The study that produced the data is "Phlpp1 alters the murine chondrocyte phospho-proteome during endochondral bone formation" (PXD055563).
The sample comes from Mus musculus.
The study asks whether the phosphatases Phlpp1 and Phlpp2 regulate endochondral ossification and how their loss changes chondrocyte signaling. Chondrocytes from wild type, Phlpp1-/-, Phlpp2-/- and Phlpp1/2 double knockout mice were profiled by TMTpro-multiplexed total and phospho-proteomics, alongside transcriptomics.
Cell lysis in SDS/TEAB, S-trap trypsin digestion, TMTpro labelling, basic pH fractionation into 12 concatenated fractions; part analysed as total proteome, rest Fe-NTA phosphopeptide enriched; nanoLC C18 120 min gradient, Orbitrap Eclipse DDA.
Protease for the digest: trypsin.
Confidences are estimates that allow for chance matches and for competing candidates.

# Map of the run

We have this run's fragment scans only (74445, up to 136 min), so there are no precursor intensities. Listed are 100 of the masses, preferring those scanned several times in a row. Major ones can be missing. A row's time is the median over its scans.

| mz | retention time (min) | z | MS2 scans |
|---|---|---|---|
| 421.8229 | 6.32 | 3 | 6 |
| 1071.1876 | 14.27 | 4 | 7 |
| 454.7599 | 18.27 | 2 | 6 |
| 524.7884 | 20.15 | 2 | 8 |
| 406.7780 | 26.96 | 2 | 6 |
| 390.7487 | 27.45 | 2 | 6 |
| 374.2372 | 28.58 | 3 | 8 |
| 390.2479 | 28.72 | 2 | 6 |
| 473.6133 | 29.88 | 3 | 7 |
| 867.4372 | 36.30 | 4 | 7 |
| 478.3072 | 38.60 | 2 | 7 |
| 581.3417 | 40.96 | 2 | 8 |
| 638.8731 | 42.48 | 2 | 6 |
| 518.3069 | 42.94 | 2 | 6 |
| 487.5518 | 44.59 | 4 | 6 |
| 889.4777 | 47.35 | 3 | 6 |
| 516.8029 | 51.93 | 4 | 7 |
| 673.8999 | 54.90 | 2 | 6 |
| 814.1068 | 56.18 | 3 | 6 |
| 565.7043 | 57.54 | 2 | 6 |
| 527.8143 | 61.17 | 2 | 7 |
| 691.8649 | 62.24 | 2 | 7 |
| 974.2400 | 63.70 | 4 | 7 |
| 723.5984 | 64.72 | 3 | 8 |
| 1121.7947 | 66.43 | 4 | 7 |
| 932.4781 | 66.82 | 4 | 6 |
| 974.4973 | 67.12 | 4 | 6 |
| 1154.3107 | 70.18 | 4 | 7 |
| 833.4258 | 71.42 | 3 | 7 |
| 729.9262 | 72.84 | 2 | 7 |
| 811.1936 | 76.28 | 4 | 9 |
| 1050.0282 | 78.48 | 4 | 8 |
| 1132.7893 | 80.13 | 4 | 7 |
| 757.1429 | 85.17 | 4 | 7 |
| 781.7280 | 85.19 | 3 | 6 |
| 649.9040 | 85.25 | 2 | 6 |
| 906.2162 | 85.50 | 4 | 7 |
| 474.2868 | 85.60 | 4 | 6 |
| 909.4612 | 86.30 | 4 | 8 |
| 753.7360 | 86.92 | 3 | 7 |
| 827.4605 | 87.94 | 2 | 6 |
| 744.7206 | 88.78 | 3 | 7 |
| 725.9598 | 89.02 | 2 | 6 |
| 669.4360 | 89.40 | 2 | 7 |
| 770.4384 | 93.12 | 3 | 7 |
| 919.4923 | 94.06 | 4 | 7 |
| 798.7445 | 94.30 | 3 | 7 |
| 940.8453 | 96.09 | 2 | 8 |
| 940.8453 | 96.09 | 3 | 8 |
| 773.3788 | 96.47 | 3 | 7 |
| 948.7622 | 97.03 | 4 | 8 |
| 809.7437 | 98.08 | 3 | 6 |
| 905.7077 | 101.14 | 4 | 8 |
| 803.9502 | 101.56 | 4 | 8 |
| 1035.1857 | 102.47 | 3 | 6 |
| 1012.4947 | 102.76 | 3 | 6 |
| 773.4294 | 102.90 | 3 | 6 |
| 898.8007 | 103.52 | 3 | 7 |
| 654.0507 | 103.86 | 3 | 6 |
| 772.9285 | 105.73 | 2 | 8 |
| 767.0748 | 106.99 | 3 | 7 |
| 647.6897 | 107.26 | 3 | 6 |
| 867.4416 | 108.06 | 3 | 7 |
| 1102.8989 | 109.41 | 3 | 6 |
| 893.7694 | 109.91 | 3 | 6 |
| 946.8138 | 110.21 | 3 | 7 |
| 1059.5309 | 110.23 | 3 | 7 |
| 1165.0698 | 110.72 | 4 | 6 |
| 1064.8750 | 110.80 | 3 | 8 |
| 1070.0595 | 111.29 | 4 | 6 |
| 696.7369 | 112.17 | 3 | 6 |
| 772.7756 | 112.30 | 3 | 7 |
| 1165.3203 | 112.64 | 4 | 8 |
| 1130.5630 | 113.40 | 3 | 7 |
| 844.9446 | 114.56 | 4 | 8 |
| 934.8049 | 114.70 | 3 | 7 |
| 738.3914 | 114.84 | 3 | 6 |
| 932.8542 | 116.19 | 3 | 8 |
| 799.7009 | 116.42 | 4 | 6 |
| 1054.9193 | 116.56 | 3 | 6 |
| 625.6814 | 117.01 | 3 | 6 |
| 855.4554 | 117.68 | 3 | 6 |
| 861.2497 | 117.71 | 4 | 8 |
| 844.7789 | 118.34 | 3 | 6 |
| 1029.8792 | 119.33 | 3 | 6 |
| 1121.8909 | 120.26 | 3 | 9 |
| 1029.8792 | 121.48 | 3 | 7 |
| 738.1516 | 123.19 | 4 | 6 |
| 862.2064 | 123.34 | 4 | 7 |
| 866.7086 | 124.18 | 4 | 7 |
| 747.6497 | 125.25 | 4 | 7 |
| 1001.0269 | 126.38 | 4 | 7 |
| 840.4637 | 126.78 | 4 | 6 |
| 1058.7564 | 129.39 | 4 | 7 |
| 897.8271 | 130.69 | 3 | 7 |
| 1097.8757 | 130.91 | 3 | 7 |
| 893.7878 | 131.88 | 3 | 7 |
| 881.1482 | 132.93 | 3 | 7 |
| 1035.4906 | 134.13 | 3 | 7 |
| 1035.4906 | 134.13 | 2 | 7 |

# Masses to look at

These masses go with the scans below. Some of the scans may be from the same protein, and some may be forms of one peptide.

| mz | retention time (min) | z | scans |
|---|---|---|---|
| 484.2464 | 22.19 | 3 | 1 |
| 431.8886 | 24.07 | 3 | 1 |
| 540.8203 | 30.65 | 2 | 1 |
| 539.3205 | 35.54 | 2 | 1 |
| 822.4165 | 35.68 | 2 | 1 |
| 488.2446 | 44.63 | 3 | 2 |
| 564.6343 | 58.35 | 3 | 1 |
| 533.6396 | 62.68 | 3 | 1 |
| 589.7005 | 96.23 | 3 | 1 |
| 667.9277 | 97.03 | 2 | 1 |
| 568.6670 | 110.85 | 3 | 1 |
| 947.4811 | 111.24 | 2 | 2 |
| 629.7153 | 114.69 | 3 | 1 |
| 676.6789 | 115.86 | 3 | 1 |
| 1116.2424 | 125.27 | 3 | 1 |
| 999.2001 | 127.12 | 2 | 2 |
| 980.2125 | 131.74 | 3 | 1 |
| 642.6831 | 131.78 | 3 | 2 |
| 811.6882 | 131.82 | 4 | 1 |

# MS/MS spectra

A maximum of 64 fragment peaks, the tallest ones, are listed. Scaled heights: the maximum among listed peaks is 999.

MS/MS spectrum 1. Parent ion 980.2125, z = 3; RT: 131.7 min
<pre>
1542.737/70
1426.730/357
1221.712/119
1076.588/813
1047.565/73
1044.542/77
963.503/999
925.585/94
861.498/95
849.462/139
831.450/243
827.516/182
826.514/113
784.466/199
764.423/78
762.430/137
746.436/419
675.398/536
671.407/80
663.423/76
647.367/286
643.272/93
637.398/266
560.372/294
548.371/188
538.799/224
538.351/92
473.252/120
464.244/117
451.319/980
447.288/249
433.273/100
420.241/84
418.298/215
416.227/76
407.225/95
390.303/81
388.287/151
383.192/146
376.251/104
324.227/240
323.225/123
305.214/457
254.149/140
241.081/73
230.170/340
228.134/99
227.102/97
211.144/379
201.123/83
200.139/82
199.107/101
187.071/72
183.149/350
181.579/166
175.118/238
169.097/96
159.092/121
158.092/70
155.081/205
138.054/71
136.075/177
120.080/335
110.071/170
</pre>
Fragment matches: y1 +K[TMTpro] 451.319, y2 +W 637.398, y3 +F 784.466, y5 +ME 1044.542, y9 1426.730, b1 +[TMTpro]-A 376.251, b2 +A 447.288, b3 +L 560.372, b4 +D 675.398, b5 +S 762.430, b6 +S 849.462, b7 +N 963.503, b8 +L 1076.588, b6-H2O 831.450, internal PG 155.081, internal LP-CO 183.149, internal NL-CO 200.139, internal LP 211.144, internal NL 228.134, internal PGV 254.149, internal LPL 324.227, internal PGVE 383.192, internal PGVEME 643.272, immonium F 120.080, immonium W 159.092, whole tag 305.214
Possible peptides:
#1 [TMTpro]-AALDSSNLPLLLPGVEMEFWK[TMTpro] | 99%

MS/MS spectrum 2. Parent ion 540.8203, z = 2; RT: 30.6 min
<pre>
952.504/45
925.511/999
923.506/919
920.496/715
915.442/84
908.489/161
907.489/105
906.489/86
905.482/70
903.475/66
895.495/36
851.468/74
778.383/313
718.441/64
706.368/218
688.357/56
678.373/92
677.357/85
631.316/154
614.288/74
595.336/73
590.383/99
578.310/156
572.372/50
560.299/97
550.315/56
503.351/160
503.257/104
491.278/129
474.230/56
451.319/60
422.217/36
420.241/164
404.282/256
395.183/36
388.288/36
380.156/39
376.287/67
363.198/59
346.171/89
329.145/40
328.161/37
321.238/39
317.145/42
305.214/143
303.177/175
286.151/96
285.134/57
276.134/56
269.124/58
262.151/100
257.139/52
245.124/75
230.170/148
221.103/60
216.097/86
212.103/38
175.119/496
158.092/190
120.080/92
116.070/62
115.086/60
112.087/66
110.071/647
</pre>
Fragment matches: y1 +R 175.119, y2 +S 262.151, y3 +T 363.198, y6 +VSQ 677.357, b1 +[TMTpro]-V 404.282, b2 +V 503.351, b3 +S 590.383, b4 +Q 718.441, y1-NH3 158.092, y2-NH3 245.124, y3-NH3 346.171, y4-NH3 474.230, b3-H2O 572.372, a1 376.287, internal SQT 317.145, immonium R-NH3 112.087, whole tag 305.214
Possible peptides:
#1 [TMTpro]-VVSQTSR | 99%

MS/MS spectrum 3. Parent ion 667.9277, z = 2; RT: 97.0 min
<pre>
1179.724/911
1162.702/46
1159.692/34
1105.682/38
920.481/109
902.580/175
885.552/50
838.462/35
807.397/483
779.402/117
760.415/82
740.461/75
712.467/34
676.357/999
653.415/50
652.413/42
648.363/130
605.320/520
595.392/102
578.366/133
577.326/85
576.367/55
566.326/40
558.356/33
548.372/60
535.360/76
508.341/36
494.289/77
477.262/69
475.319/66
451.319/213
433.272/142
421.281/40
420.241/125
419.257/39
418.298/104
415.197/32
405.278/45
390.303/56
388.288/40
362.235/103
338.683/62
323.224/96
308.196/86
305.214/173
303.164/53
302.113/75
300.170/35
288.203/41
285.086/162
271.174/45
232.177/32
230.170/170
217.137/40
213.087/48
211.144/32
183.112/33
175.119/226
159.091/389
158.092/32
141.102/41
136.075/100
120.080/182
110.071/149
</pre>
Fragment matches: y1 +R 175.119, y2 +L 288.203, y5 +PPI 595.392, y8 +PPL 902.580, b1 +[TMTpro]-G 362.235, b2 +A 433.272, b5 +PPL 740.461, y1-NH3 158.092, y2-NH3 271.174, y5-NH3 578.366, y8-NH3 885.552, a2 405.278, a5 712.467, whole tag 305.214
Possible peptides:
#1 [TMTpro]-GAPPLPPILR | 90%

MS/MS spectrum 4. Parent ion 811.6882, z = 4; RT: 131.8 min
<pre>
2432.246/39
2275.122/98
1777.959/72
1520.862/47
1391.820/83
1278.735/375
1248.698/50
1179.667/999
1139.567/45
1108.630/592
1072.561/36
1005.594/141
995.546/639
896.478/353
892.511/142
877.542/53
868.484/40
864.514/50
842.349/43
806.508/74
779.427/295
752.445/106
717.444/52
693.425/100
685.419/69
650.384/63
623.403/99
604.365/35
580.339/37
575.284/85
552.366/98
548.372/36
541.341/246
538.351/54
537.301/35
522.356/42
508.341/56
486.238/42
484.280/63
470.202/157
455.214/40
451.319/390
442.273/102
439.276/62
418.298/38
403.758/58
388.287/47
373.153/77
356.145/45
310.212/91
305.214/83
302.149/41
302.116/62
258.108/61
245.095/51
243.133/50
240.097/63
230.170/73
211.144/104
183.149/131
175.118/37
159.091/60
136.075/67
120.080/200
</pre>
Fragment matches: y6 575.284, b1 +[TMTpro]-H 442.273, b2 +V 541.341, b5 +PEE 896.478, b6 +V 995.546, b7 +L 1108.630, b8 +A 1179.667, b9 +V 1278.735, b10 +L 1391.820, b11 +E 1520.862, b13 +QE 1777.959, a5 868.484, internal PI-CO 183.149, internal PI 211.144, internal EQ-H2O 240.097, internal LE 243.133, internal PM[Oxidation] 245.095, internal EQ 258.108, internal PM[Oxidation]G 302.116, internal PIV 310.212, internal PEE 356.145, internal AWD 373.153, internal VPEE 455.214, internal PAWD 470.202, internal PM[Oxidation]GAL 486.238, immonium W 159.091, whole tag 305.214
Possible peptides:
#1 [TMTpro]-HVPEEVLAVLEQEPIVLPAWDPM[Oxidation]GALA | 60%
#2 [TMTpro]-HVPEEVLAVLEQEPIVLPAWDP[Oxidation]MGALA | 25%
#3 another sequence or form | 15%
These differ only in where the modification sits.

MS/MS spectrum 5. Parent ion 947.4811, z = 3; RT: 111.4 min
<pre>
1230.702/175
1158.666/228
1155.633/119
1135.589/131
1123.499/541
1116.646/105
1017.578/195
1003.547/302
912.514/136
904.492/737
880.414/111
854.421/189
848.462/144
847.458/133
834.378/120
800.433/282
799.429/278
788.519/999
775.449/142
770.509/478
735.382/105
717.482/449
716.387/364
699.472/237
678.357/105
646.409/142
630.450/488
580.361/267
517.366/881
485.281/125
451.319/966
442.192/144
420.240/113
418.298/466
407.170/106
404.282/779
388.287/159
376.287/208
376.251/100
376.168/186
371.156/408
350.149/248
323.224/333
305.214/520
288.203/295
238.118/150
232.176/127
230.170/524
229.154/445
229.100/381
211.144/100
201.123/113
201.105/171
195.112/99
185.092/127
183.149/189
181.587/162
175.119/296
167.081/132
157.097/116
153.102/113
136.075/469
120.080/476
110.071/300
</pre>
Fragment matches: y1 +R 175.119, b1 +[TMTpro]-L 418.298, b2 +V 517.366, b3 +E 646.409, b4 +E 775.449, b5 +E 904.492, b6 +I 1017.578, b7 +V 1116.646, y4-NH3 2+ 238.118, y5-CH4SO 485.281, y8-CH4SO 834.378, whole tag 305.214
Possible peptides:
#1 [TMTpro]-LVEEEIVSPSDLDLVM[Oxidation]SDGLGM[Oxidation]R | 90%

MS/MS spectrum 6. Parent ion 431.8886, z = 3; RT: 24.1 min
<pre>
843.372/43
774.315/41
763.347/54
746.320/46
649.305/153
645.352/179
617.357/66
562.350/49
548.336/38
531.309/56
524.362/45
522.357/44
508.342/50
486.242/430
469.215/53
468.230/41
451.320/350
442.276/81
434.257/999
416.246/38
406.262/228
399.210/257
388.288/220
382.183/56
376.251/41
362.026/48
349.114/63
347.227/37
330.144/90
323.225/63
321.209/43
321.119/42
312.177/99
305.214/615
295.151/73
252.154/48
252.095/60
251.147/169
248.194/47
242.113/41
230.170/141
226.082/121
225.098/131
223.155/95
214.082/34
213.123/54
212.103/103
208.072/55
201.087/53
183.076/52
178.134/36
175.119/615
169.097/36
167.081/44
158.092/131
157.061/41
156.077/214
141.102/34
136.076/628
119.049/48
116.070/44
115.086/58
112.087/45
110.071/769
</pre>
Fragment matches: y1 +R 175.119, y2 +H 312.177, y3 +S 399.210, y4 +S 486.242, y5 +Y 649.305, y6 +N 763.347, b1 +[TMTpro]-E 434.257, b2 +P 531.309, b3 +N 645.352, y1-NH3 158.092, y2-NH3 295.151, y4-H2O 468.230, y4-NH3 469.215, y6-NH3 746.320, y7-NH3 843.372, a1 406.262, a3 617.357, internal PN 212.103, internal SH 225.098, immonium H 110.071, immonium R-NH3 112.087, immonium Y 136.076, whole tag 305.214
Possible peptides:
#1 [TMTpro]-EPNYSSHR | 99%

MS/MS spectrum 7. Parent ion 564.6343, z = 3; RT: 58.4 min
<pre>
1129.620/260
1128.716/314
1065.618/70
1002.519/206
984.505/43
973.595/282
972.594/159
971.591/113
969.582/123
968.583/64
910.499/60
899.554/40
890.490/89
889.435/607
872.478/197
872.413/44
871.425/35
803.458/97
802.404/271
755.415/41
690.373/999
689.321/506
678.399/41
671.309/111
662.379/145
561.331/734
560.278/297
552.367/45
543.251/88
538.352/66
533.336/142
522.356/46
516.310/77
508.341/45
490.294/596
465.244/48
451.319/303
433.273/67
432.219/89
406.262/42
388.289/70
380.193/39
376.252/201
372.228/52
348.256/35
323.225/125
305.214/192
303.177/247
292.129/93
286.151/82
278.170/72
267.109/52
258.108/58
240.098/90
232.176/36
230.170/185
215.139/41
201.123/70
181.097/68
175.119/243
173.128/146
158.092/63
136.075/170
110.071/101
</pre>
Fragment matches: y1 +R 175.119, y2 +Q 303.177, y3 +E 432.219, y4 +Q 560.278, y5 +E 689.321, y6 +L 802.404, y7 +S 889.435, y8 +L 1002.519, b1 +[TMTpro]-A 376.252, b2 +N 490.294, b3 +A 561.331, b4 +E 690.373, b5 +L 803.458, b6 +S 890.490, y1-NH3 158.092, y2-NH3 286.151, y4-NH3 543.251, y5-H2O 671.309, y7-H2O 871.425, y7-NH3 872.413, y8-H2O 984.505, b6-H2O 872.478, a1 348.256, a3 533.336, a4 662.379, internal LS-CO 173.128, internal LS 201.123, internal EQ-H2O 240.098, internal EQ 258.108, whole tag 305.214
Possible peptides:
#1 [TMTpro]-ANAELSLEQEQR | 99%

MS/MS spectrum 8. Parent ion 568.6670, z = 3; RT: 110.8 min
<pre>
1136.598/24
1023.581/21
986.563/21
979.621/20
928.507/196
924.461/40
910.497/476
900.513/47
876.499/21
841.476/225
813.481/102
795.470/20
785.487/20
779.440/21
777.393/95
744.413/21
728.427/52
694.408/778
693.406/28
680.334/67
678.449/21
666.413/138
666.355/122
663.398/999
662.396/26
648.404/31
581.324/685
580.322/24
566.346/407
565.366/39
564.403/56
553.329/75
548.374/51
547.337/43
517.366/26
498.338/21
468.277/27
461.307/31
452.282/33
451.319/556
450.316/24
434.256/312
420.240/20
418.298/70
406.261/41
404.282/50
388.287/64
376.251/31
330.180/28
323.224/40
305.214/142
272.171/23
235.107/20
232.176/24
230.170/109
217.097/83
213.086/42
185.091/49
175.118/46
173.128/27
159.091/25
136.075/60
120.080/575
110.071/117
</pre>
Fragment matches: y1 +K[TMTpro] 451.319, y2 +D 566.346, y3 +P 663.398, b1 +[TMTpro]-E 434.256, b2 +F 581.324, b3 +L 694.408, b4 +F 841.476, b5 +S 928.507, b5-H2O 910.497, b6-H2O 1023.581, a1 406.261, a2 553.329, a3 666.413, a4 813.481, a5 900.513, internal PD-CO 185.091, internal PD 213.086, internal FS-H2O 217.097, internal FS 235.107, immonium F 120.080, whole tag 305.214
Possible peptides:
#1 [TMTpro]-EFLFSLPDK[TMTpro] | 99%

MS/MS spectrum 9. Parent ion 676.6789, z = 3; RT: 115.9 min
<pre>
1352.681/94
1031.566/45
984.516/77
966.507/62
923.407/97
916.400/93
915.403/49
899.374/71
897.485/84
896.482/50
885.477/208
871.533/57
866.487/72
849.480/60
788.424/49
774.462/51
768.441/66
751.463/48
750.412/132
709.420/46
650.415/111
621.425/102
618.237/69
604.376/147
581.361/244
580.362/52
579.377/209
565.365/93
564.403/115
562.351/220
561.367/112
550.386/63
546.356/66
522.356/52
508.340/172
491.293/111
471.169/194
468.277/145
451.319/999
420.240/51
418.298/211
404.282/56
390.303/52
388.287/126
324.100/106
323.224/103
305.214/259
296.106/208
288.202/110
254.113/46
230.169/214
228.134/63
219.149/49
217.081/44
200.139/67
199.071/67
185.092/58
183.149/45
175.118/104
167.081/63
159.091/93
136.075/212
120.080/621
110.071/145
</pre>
Fragment matches: y1 +K[TMTpro] 451.319, y2 +Q 579.377, y3 +A 650.415, y4 +T 751.463, y5 +D 866.487, b2 +C[Carbamidomethyl]Y 324.100, b3 +F 471.169, b4 +F 618.237, b7 +LNA 916.400, y2-H2O 561.367, y2-NH3 562.351, b7-NH3 899.374, a2 296.106, internal DT-H2O 199.071, internal LN-CO 200.139, internal DT 217.081, internal LN 228.134, immonium F 120.080, immonium Y 136.075, whole tag 305.214
Possible peptides:
#1 C[Carbamidomethyl]YFFLNAFVDTAQK[TMTpro] | 99%

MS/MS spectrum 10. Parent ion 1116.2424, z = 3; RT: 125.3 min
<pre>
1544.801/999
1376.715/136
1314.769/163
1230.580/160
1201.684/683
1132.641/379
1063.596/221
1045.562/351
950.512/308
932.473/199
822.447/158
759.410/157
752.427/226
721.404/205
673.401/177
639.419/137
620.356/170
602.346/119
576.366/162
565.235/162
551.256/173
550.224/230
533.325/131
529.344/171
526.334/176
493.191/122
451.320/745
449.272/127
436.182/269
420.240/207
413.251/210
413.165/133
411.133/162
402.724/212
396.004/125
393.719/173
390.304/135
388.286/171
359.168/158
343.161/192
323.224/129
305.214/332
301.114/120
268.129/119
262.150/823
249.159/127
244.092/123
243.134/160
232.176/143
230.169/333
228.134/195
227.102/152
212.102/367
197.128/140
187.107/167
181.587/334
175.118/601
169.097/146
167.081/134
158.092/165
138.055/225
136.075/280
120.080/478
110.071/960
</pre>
Fragment matches: y1 +R 175.118, y5 529.344, y10 1132.641, y12 +ED 1376.715, y14 +PA 1544.801, b1 +[TMTpro]-D 420.240, b2 +L 533.325, b3 +S 620.356, b4 +T 721.404, b5 +T 822.447, b6 +Q 950.512, b7 +L 1063.596, y1-NH3 158.092, b3-H2O 602.346, internal C[Carbamidomethyl]SY 411.133, internal PAED 413.165, internal EDFT 493.191, immonium F 120.080, immonium Y 136.075, whole tag 305.214
Possible peptides:
#1 [TMTpro]-DLSTTQLC[Carbamidomethyl]SYLDVPAEDFTNQIALVAR as its M+2 isotope | 90%

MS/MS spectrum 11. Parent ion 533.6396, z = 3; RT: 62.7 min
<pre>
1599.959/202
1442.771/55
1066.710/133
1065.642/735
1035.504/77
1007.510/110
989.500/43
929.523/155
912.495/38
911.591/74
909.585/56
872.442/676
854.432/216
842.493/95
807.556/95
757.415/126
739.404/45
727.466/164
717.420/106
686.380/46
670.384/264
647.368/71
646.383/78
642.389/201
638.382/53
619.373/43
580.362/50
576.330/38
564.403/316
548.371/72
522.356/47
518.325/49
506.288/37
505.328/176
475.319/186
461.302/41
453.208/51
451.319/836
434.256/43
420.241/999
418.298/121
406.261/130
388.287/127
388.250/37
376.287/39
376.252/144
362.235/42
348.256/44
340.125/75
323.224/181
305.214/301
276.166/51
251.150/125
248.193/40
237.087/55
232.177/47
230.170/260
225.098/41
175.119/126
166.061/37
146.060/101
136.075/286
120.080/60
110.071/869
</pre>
Fragment matches: y1 +K[TMTpro] 451.319, y2 +L 564.403, y3 +Y 727.466, y4 +D 842.493, y5 +S 929.523, b1 +[TMTpro]-D 420.241, b3 +LH 670.384, b4 +S 757.415, b5 +D 872.442, b6 +Y 1035.504, y5-NH3 912.495, b4-H2O 739.404, b5-H2O 854.432, a2 505.328, a3 642.389, a6 1007.510, internal HS 225.098, internal LH 251.150, internal HSD 340.125, internal LHSD 453.208, immonium H 110.071, immonium Y 136.075, whole tag 305.214
Possible peptides:
#1 [TMTpro]-DLHSDYLK[TMTpro] | 99%

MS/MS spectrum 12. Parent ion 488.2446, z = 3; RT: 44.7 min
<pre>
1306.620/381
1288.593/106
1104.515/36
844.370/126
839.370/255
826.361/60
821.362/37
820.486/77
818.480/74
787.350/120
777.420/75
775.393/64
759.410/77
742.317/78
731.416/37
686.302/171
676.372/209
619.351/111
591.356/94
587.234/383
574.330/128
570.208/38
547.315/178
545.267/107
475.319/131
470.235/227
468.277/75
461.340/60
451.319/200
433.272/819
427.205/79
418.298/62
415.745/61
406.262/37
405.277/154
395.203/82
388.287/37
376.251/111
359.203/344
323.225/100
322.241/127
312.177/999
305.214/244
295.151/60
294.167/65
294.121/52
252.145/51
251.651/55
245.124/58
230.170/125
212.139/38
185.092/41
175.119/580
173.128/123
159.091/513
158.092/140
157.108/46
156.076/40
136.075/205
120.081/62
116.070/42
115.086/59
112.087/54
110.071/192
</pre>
Fragment matches: y1 +R 175.119, y2 +H 312.177, y3 +D 427.205, y4 +C[Carbamidomethyl] 587.234, y4 2+ 294.121, y5 +V 686.302, y6 +T 787.350, y7 +G 844.370, b1 +[TMTpro]-Q 433.272, b2 +W 619.351, b3 +G 676.372, b4 +T 777.420, b8 1288.593, y1-H2O 157.108, y1-NH3 158.092, y2-H2O 294.167, y2-NH3 295.151, y4-NH3 570.208, y7-H2O 826.361, b4-H2O 759.410, a1 405.277, a2 591.356, immonium H 110.071, immonium R-NH3 112.087, immonium W 159.091, whole tag 305.214
Possible peptides:
#1 [TMTpro]-QWGTVC[Carbamidomethyl]DHR | 99%

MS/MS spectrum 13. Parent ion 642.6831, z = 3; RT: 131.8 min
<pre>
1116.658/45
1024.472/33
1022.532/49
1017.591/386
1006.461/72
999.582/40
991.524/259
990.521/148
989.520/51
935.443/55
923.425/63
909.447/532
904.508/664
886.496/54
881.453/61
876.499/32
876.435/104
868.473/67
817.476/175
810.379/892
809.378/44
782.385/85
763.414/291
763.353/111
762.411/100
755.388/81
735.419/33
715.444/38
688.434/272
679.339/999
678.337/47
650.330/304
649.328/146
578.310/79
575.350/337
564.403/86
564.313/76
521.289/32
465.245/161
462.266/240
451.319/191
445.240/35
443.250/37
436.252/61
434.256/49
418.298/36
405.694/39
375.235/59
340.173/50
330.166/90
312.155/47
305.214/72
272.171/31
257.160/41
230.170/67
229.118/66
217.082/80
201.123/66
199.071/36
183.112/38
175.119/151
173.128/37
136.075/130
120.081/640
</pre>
Fragment matches: y1 +R 175.119, y3 +TV 375.235, y4 +S 462.266, y5 +I 575.350, y6 +L 688.434, y7 +E 817.476, y8 +S 904.508, y9 +I 1017.591, y10 +V 1116.658, b1 +[TMTpro]-C[Carbamidomethyl] 465.245, b2 +V 564.313, b3 +D 679.339, b4 +M 810.379, b5 +V 909.447, b6 +I 1022.532, y2-NH3 257.160, y4-NH3 445.240, y8-H2O 886.496, y9-H2O 999.582, a4 782.385, a5 881.453, internal IS-CO 173.128, internal IS-H2O 183.112, internal SE-H2O 199.071, internal IS 201.123, internal SE 217.082, internal ISE-H2O 312.155, internal ISE 330.166, internal ISEL 443.250, whole tag 305.214
Possible peptides:
#1 [TMTpro]-C[Carbamidomethyl]VDMVISELISTVR | 99%

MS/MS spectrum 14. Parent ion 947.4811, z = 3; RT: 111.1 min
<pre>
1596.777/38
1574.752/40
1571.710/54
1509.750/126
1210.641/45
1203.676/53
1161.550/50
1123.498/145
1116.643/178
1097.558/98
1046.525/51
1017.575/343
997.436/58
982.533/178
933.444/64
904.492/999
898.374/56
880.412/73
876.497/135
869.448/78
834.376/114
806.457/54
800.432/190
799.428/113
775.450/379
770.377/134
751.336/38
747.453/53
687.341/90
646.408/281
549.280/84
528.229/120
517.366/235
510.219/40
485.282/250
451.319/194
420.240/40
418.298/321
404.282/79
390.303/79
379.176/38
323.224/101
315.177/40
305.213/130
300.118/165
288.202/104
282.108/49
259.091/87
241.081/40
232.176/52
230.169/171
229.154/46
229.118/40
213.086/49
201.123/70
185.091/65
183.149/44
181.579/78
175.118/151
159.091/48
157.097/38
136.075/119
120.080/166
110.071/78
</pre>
Same precursor as scan 5 and at about the same time. The peaks in common include scan 5's b1, b2, b3, b4, b5, b6, b7 and y1.
Fragment matches: y1 +R 175.118, y3 +GM[Oxidation] 379.176, y5 +GL 549.280, y7 +SD 751.336, y8 +M[Oxidation] 898.374, y9 +V 997.436, b1 +[TMTpro]-L 418.298, b2 +V 517.366, b3 +E 646.408, b4 +E 775.450, b5 +E 904.492, b6 +I 1017.575, b7 +V 1116.643, b8 +S 1203.676, y3-CH4SO 315.177, y3-NH3 2+ 181.579, y5-CH4SO 485.282, y7-CH4SO 687.341, y8-CH4SO 834.376, y9-CH4SO 933.444, y10-CH4SO 1046.525, y11-CH4SO 1161.550, a1 390.303, a4 747.453, a5 876.497, internal SP-CO 157.097, internal SP 185.091, internal VE-CO 201.123, internal VE 229.118, internal EE-H2O 241.081, internal EE 259.091, internal PSD-H2O 282.108, internal PSD 300.118, internal PSDLD 528.229, whole tag 305.213
Possible peptides:
#1 [TMTpro]-LVEEEIVSPSDLDLVM[Oxidation]SDGLGM[Oxidation]R | 99%

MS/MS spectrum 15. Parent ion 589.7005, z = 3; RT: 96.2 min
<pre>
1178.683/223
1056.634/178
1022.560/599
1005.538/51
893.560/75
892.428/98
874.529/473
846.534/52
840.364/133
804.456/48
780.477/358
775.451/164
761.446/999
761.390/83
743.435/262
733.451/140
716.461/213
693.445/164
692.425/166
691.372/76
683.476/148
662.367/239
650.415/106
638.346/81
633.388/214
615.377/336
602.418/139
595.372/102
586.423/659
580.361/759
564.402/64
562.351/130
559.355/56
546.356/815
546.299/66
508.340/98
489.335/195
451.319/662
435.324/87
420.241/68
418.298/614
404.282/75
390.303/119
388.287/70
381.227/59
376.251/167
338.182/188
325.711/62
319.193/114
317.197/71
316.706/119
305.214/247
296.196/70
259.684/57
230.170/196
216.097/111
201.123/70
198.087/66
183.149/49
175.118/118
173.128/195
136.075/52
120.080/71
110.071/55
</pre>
Fragment matches: y1 +K[TMTpro] 451.319, y2 +E 580.361, y3 +I 693.445, y4 +S 780.477, y5 +L 893.560, b1 +[TMTpro]-L 418.298, b2 +Q 546.356, b3 +S 633.388, b4 +Q 761.446, b5 +L 874.529, y2-H2O 562.351, b3-H2O 615.377, b4-H2O 743.435, b7-H2O 1056.634, a1 390.303, a4 733.451, a5 846.534, internal LS-CO 173.128, internal QS-H2O 198.087, internal LS 201.123, internal QS 216.097, whole tag 305.214
Possible peptides:
#1 [TMTpro]-LQSQLLSIEK[TMTpro] | 50%
#2 [TMTpro]-LQSQLLSLEK[TMTpro] | 50%
I/L variants: identical fragment masses.

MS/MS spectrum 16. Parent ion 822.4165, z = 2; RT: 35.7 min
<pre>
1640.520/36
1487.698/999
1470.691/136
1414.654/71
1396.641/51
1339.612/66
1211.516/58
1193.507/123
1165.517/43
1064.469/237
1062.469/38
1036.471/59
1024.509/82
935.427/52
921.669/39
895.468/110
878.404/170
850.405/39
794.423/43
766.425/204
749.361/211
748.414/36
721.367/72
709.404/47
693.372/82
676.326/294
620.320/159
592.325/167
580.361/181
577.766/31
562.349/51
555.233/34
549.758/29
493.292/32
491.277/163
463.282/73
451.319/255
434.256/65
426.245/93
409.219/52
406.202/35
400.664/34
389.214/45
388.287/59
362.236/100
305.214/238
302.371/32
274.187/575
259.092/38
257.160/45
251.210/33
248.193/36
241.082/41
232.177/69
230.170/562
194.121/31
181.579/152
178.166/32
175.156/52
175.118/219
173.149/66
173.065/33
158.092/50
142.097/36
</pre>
Fragment matches: y1 +K[TMTpro] 451.319, y2 +E 580.361, y3 +E 709.404, y4 +G 766.425, y5 +E 895.468, y6 +E 1024.509, b1 +[TMTpro]-G 362.236, b2 +E 491.277, b3 +E 620.320, b4 +E 749.361, b5 +E 878.404, b6 +G 935.427, b7 +E 1064.469, b8 +E 1193.507, y2-H2O 562.349, y4-H2O 748.414, a2 463.282, a3 592.325, a4 721.367, a5 850.405, a7 1036.471, a8 1165.517, whole tag 305.214
Possible peptides:
#1 [TMTpro]-GEEEEGEEK[TMTpro] | 99%

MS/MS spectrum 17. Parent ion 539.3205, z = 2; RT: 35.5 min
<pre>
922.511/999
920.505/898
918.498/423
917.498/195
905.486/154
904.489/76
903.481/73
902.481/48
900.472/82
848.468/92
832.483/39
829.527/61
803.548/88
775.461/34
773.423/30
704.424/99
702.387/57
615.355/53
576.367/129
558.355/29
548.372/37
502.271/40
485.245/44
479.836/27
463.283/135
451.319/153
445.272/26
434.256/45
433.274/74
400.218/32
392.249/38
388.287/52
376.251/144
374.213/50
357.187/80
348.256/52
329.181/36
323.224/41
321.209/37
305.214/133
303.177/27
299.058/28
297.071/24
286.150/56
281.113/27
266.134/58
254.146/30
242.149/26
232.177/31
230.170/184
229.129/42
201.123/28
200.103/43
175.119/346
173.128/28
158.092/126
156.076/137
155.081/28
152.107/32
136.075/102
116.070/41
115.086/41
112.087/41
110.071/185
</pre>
Fragment matches: y1 +R 175.119, y3 +GA 303.177, y4 +A 374.213, y5 +Q 502.271, y6 +L 615.355, y7 +S 702.387, b1 +[TMTpro]-A 376.251, b2 +S 463.283, b3 +L 576.367, b4 +Q 704.424, b5 +A 775.461, b6 +G 832.483, y1-NH3 158.092, y2-NH3 229.129, y3-NH3 286.150, y4-NH3 357.187, y5-NH3 485.245, b2-H2O 445.272, b3-H2O 558.355, a1 348.256, a3 548.372, internal AGA 200.103, internal SLQ 329.181, internal SLQA 400.218, immonium R-NH3 112.087, whole tag 305.214
Possible peptides:
#1 [TMTpro]-ASLQAGAR | 99%

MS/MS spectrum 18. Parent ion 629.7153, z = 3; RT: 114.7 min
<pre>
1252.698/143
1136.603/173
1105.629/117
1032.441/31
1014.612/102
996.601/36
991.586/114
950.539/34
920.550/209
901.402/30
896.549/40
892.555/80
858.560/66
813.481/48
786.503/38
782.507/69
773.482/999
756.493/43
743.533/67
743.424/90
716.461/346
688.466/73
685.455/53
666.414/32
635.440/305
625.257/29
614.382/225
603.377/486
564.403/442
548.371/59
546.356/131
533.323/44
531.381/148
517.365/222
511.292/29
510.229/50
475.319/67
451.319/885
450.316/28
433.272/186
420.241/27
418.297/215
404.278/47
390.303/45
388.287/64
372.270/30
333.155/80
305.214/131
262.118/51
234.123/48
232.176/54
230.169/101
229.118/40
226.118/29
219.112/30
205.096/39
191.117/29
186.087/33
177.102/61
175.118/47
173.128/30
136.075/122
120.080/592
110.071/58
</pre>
Fragment matches: y1 +K[TMTpro] 451.319, y2 +L 564.403, y3 +A 635.440, y4 +F 782.507, y5 +N 896.549, b1 +[TMTpro]-Q 433.272, b2 +L 546.356, b3 +G 603.377, b4 +L 716.461, b5 +G 773.482, b6 +F 920.550, b7 +A 991.586, b8 +N 1105.629, b9 +F 1252.698, a4 688.466, a6 892.555, internal GF-CO 177.102, internal AN 186.087, internal FA-CO 191.117, internal GF 205.096, internal FA 219.112, internal NF-CO 234.123, internal NF 262.118, internal FAN 333.155, immonium F 120.080, whole tag 305.214
Possible peptides:
#1 [TMTpro]-QLGLGFANFALK[TMTpro] | 99%

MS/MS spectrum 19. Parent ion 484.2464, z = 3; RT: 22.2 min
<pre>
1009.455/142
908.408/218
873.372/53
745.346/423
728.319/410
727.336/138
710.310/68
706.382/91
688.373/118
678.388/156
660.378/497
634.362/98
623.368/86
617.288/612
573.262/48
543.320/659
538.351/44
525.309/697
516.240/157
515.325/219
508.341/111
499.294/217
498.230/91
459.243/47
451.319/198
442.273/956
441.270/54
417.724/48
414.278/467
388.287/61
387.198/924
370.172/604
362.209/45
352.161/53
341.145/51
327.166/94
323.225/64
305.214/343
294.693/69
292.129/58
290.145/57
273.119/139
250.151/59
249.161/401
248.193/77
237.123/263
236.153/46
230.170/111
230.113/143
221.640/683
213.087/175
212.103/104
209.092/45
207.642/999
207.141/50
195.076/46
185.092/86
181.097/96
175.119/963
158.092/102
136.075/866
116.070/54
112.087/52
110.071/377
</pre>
Fragment matches: y1 +R 175.119, y2 +D 290.145, y3 +P 387.198, y4 +E 516.240, y5 +T 617.288, y6 +Q 745.346, y7 +Y 908.408, y8 +T 1009.455, b1 +[TMTpro]-H 442.273, b1 2+ 221.640, b2 +T 543.320, b3 +Y 706.382, b4 2+ +Q 417.724, y1-NH3 158.092, y2-NH3 273.119, y3-NH3 370.172, y4-H2O 498.230, y6-H2O 727.336, y6-NH3 728.319, b2-H2O 525.309, b3-H2O 688.373, b5-H2O 2+ 459.243, a1 414.278, a2 515.325, a3 678.388, internal PD-CO 185.092, internal QT-H2O 212.103, internal PD 213.087, internal QT 230.113, internal YQ 292.129, immonium H 110.071, immonium R-NH3 112.087, immonium Y 136.075, whole tag 305.214
Possible peptides:
#1 [TMTpro]-HTYQTEPDR | 99%

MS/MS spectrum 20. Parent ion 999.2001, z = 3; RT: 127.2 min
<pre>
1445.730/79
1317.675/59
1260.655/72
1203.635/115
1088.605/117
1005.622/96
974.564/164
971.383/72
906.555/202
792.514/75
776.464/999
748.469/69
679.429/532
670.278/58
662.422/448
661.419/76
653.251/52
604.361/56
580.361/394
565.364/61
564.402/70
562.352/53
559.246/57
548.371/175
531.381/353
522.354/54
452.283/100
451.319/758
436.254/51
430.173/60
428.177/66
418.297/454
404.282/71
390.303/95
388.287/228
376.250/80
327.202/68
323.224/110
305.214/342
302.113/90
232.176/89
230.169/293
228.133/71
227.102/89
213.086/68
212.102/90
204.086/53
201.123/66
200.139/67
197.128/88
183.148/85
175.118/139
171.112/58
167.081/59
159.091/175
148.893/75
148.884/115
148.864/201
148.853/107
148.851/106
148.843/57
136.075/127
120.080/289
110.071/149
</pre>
Fragment matches: y1 +K[TMTpro] 451.319, y2 +E 580.361, y3 +V 679.429, y4 +I 792.514, y5 +N 906.555, y6 +V 1005.622, b1 +[TMTpro]-L 418.297, b2 +L 531.381, b3 +M 662.422, b4 +N 776.464, b6 +PT 974.564, b7 +N 1088.605, b8 +D 1203.635, b9 +G 1260.655, b10 +G 1317.675, b11 +Q 1445.730, y2-H2O 562.352, y3-H2O 661.419, a1 390.303, a4 748.469, internal NI-CO 200.139, internal NP 212.102, internal NI 228.133, internal WD 302.113, internal LVN 327.202, internal PTND 428.177, internal QWD 430.173, immonium W 159.091, whole tag 305.214
Possible peptides:
#1 [TMTpro]-LLMNPTNDGGQWDMLVNIVEK[TMTpro] | 99%

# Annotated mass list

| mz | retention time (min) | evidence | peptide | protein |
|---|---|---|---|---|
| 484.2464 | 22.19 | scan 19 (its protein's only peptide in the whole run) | [TMTpro]-HTYQTEPDR | Ampd3 (rests on one peptide) |
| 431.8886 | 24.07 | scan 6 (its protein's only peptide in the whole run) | [TMTpro]-EPNYSSHR | Alg9 (rests on one peptide) |
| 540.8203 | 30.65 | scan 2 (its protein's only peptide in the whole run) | [TMTpro]-VVSQTSR | Sppl2b (rests on one peptide) |
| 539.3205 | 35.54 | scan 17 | [TMTpro]-ASLQAGAR | Urb2 |
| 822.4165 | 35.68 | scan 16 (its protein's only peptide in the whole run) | [TMTpro]-GEEEEGEEK[TMTpro] | Znf771 (rests on one peptide) |
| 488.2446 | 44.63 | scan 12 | [TMTpro]-QWGTVC[Carbamidomethyl]DHR | Loxl4 |
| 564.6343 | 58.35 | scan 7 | [TMTpro]-ANAELSLEQEQR | Loxl4 |
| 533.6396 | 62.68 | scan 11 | [TMTpro]-DLHSDYLK[TMTpro] | Urb2 |
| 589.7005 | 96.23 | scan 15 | [TMTpro]-LQSQLLSIEK[TMTpro] (I or L uncertain) | Dnm1 (or a close relative) |
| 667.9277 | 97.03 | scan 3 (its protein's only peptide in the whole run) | [TMTpro]-GAPPLPPILR | Wipf2 (rests on one peptide) |
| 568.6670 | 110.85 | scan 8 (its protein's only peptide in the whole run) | [TMTpro]-EFLFSLPDK[TMTpro] | Atad2 (rests on one peptide) |
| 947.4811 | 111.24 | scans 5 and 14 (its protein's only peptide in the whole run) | [TMTpro]-LVEEEIVSPSDLDLVM[Oxidation]SDGLGM[Oxidation]R | Cryl1 (rests on one peptide) |
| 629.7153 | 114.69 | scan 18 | [TMTpro]-QLGLGFANFALK[TMTpro] | Loxl4 |
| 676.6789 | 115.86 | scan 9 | C[Carbamidomethyl]YFFLNAFVDTAQK[TMTpro] | Blmh |
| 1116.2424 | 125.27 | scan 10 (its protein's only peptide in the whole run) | [TMTpro]-DLSTTQLC[Carbamidomethyl]SYLDVPAEDFTNQIALVAR as its M+2 isotope | Sppl2b (rests on one peptide) |
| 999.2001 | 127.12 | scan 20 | [TMTpro]-LLMNPTNDGGQWDMLVNIVEK[TMTpro] | Blmh |
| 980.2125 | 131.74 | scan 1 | [TMTpro]-AALDSSNLPLLLPGVEMEFWK[TMTpro] | Urb2 |
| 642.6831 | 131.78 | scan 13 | [TMTpro]-C[Carbamidomethyl]VDMVISELISTVR | Dnm1 |
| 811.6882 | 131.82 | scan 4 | [TMTpro]-HVPEEVLAVLEQEPIVLPAWDPM[Oxidation]GALA (site uncertain) | Blmh |

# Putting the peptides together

- Scans 1, 11 and 17: 3 peptides of URB2 ribosome biogenesis 2 homolog (S. cerevisiae) (Urb2, E9Q7L1). These scans cover residues 637-657, 1491-1498 and 1503-1510 of its 1524 residues.
- Scans 2 and 10: 2 peptides of Signal peptide peptidase-like 2B (Sppl2b, Q3TD49). These scans cover residues 26-32 and 63-89 of its 578 residues.
- Scans 4, 9 and 20: 3 peptides of Bleomycin hydrolase (Blmh, Q8R016). These scans cover residues 111-124, 136-156 and 428-454 of its 455 residues.
- Scans 7, 12 and 18: 3 peptides of Lysyl oxidase homolog 4 (Loxl4, Q924C6). These scans cover residues 332-340, 466-477 and 740-751 of its 757 residues.
- Scans 13 and 15: 2 peptides of Dynamin-1 (Dnm1, P39053). These scans cover residues 300-309 and 427-440 of its 867 residues. 1 of the peptides could also come from a close relative.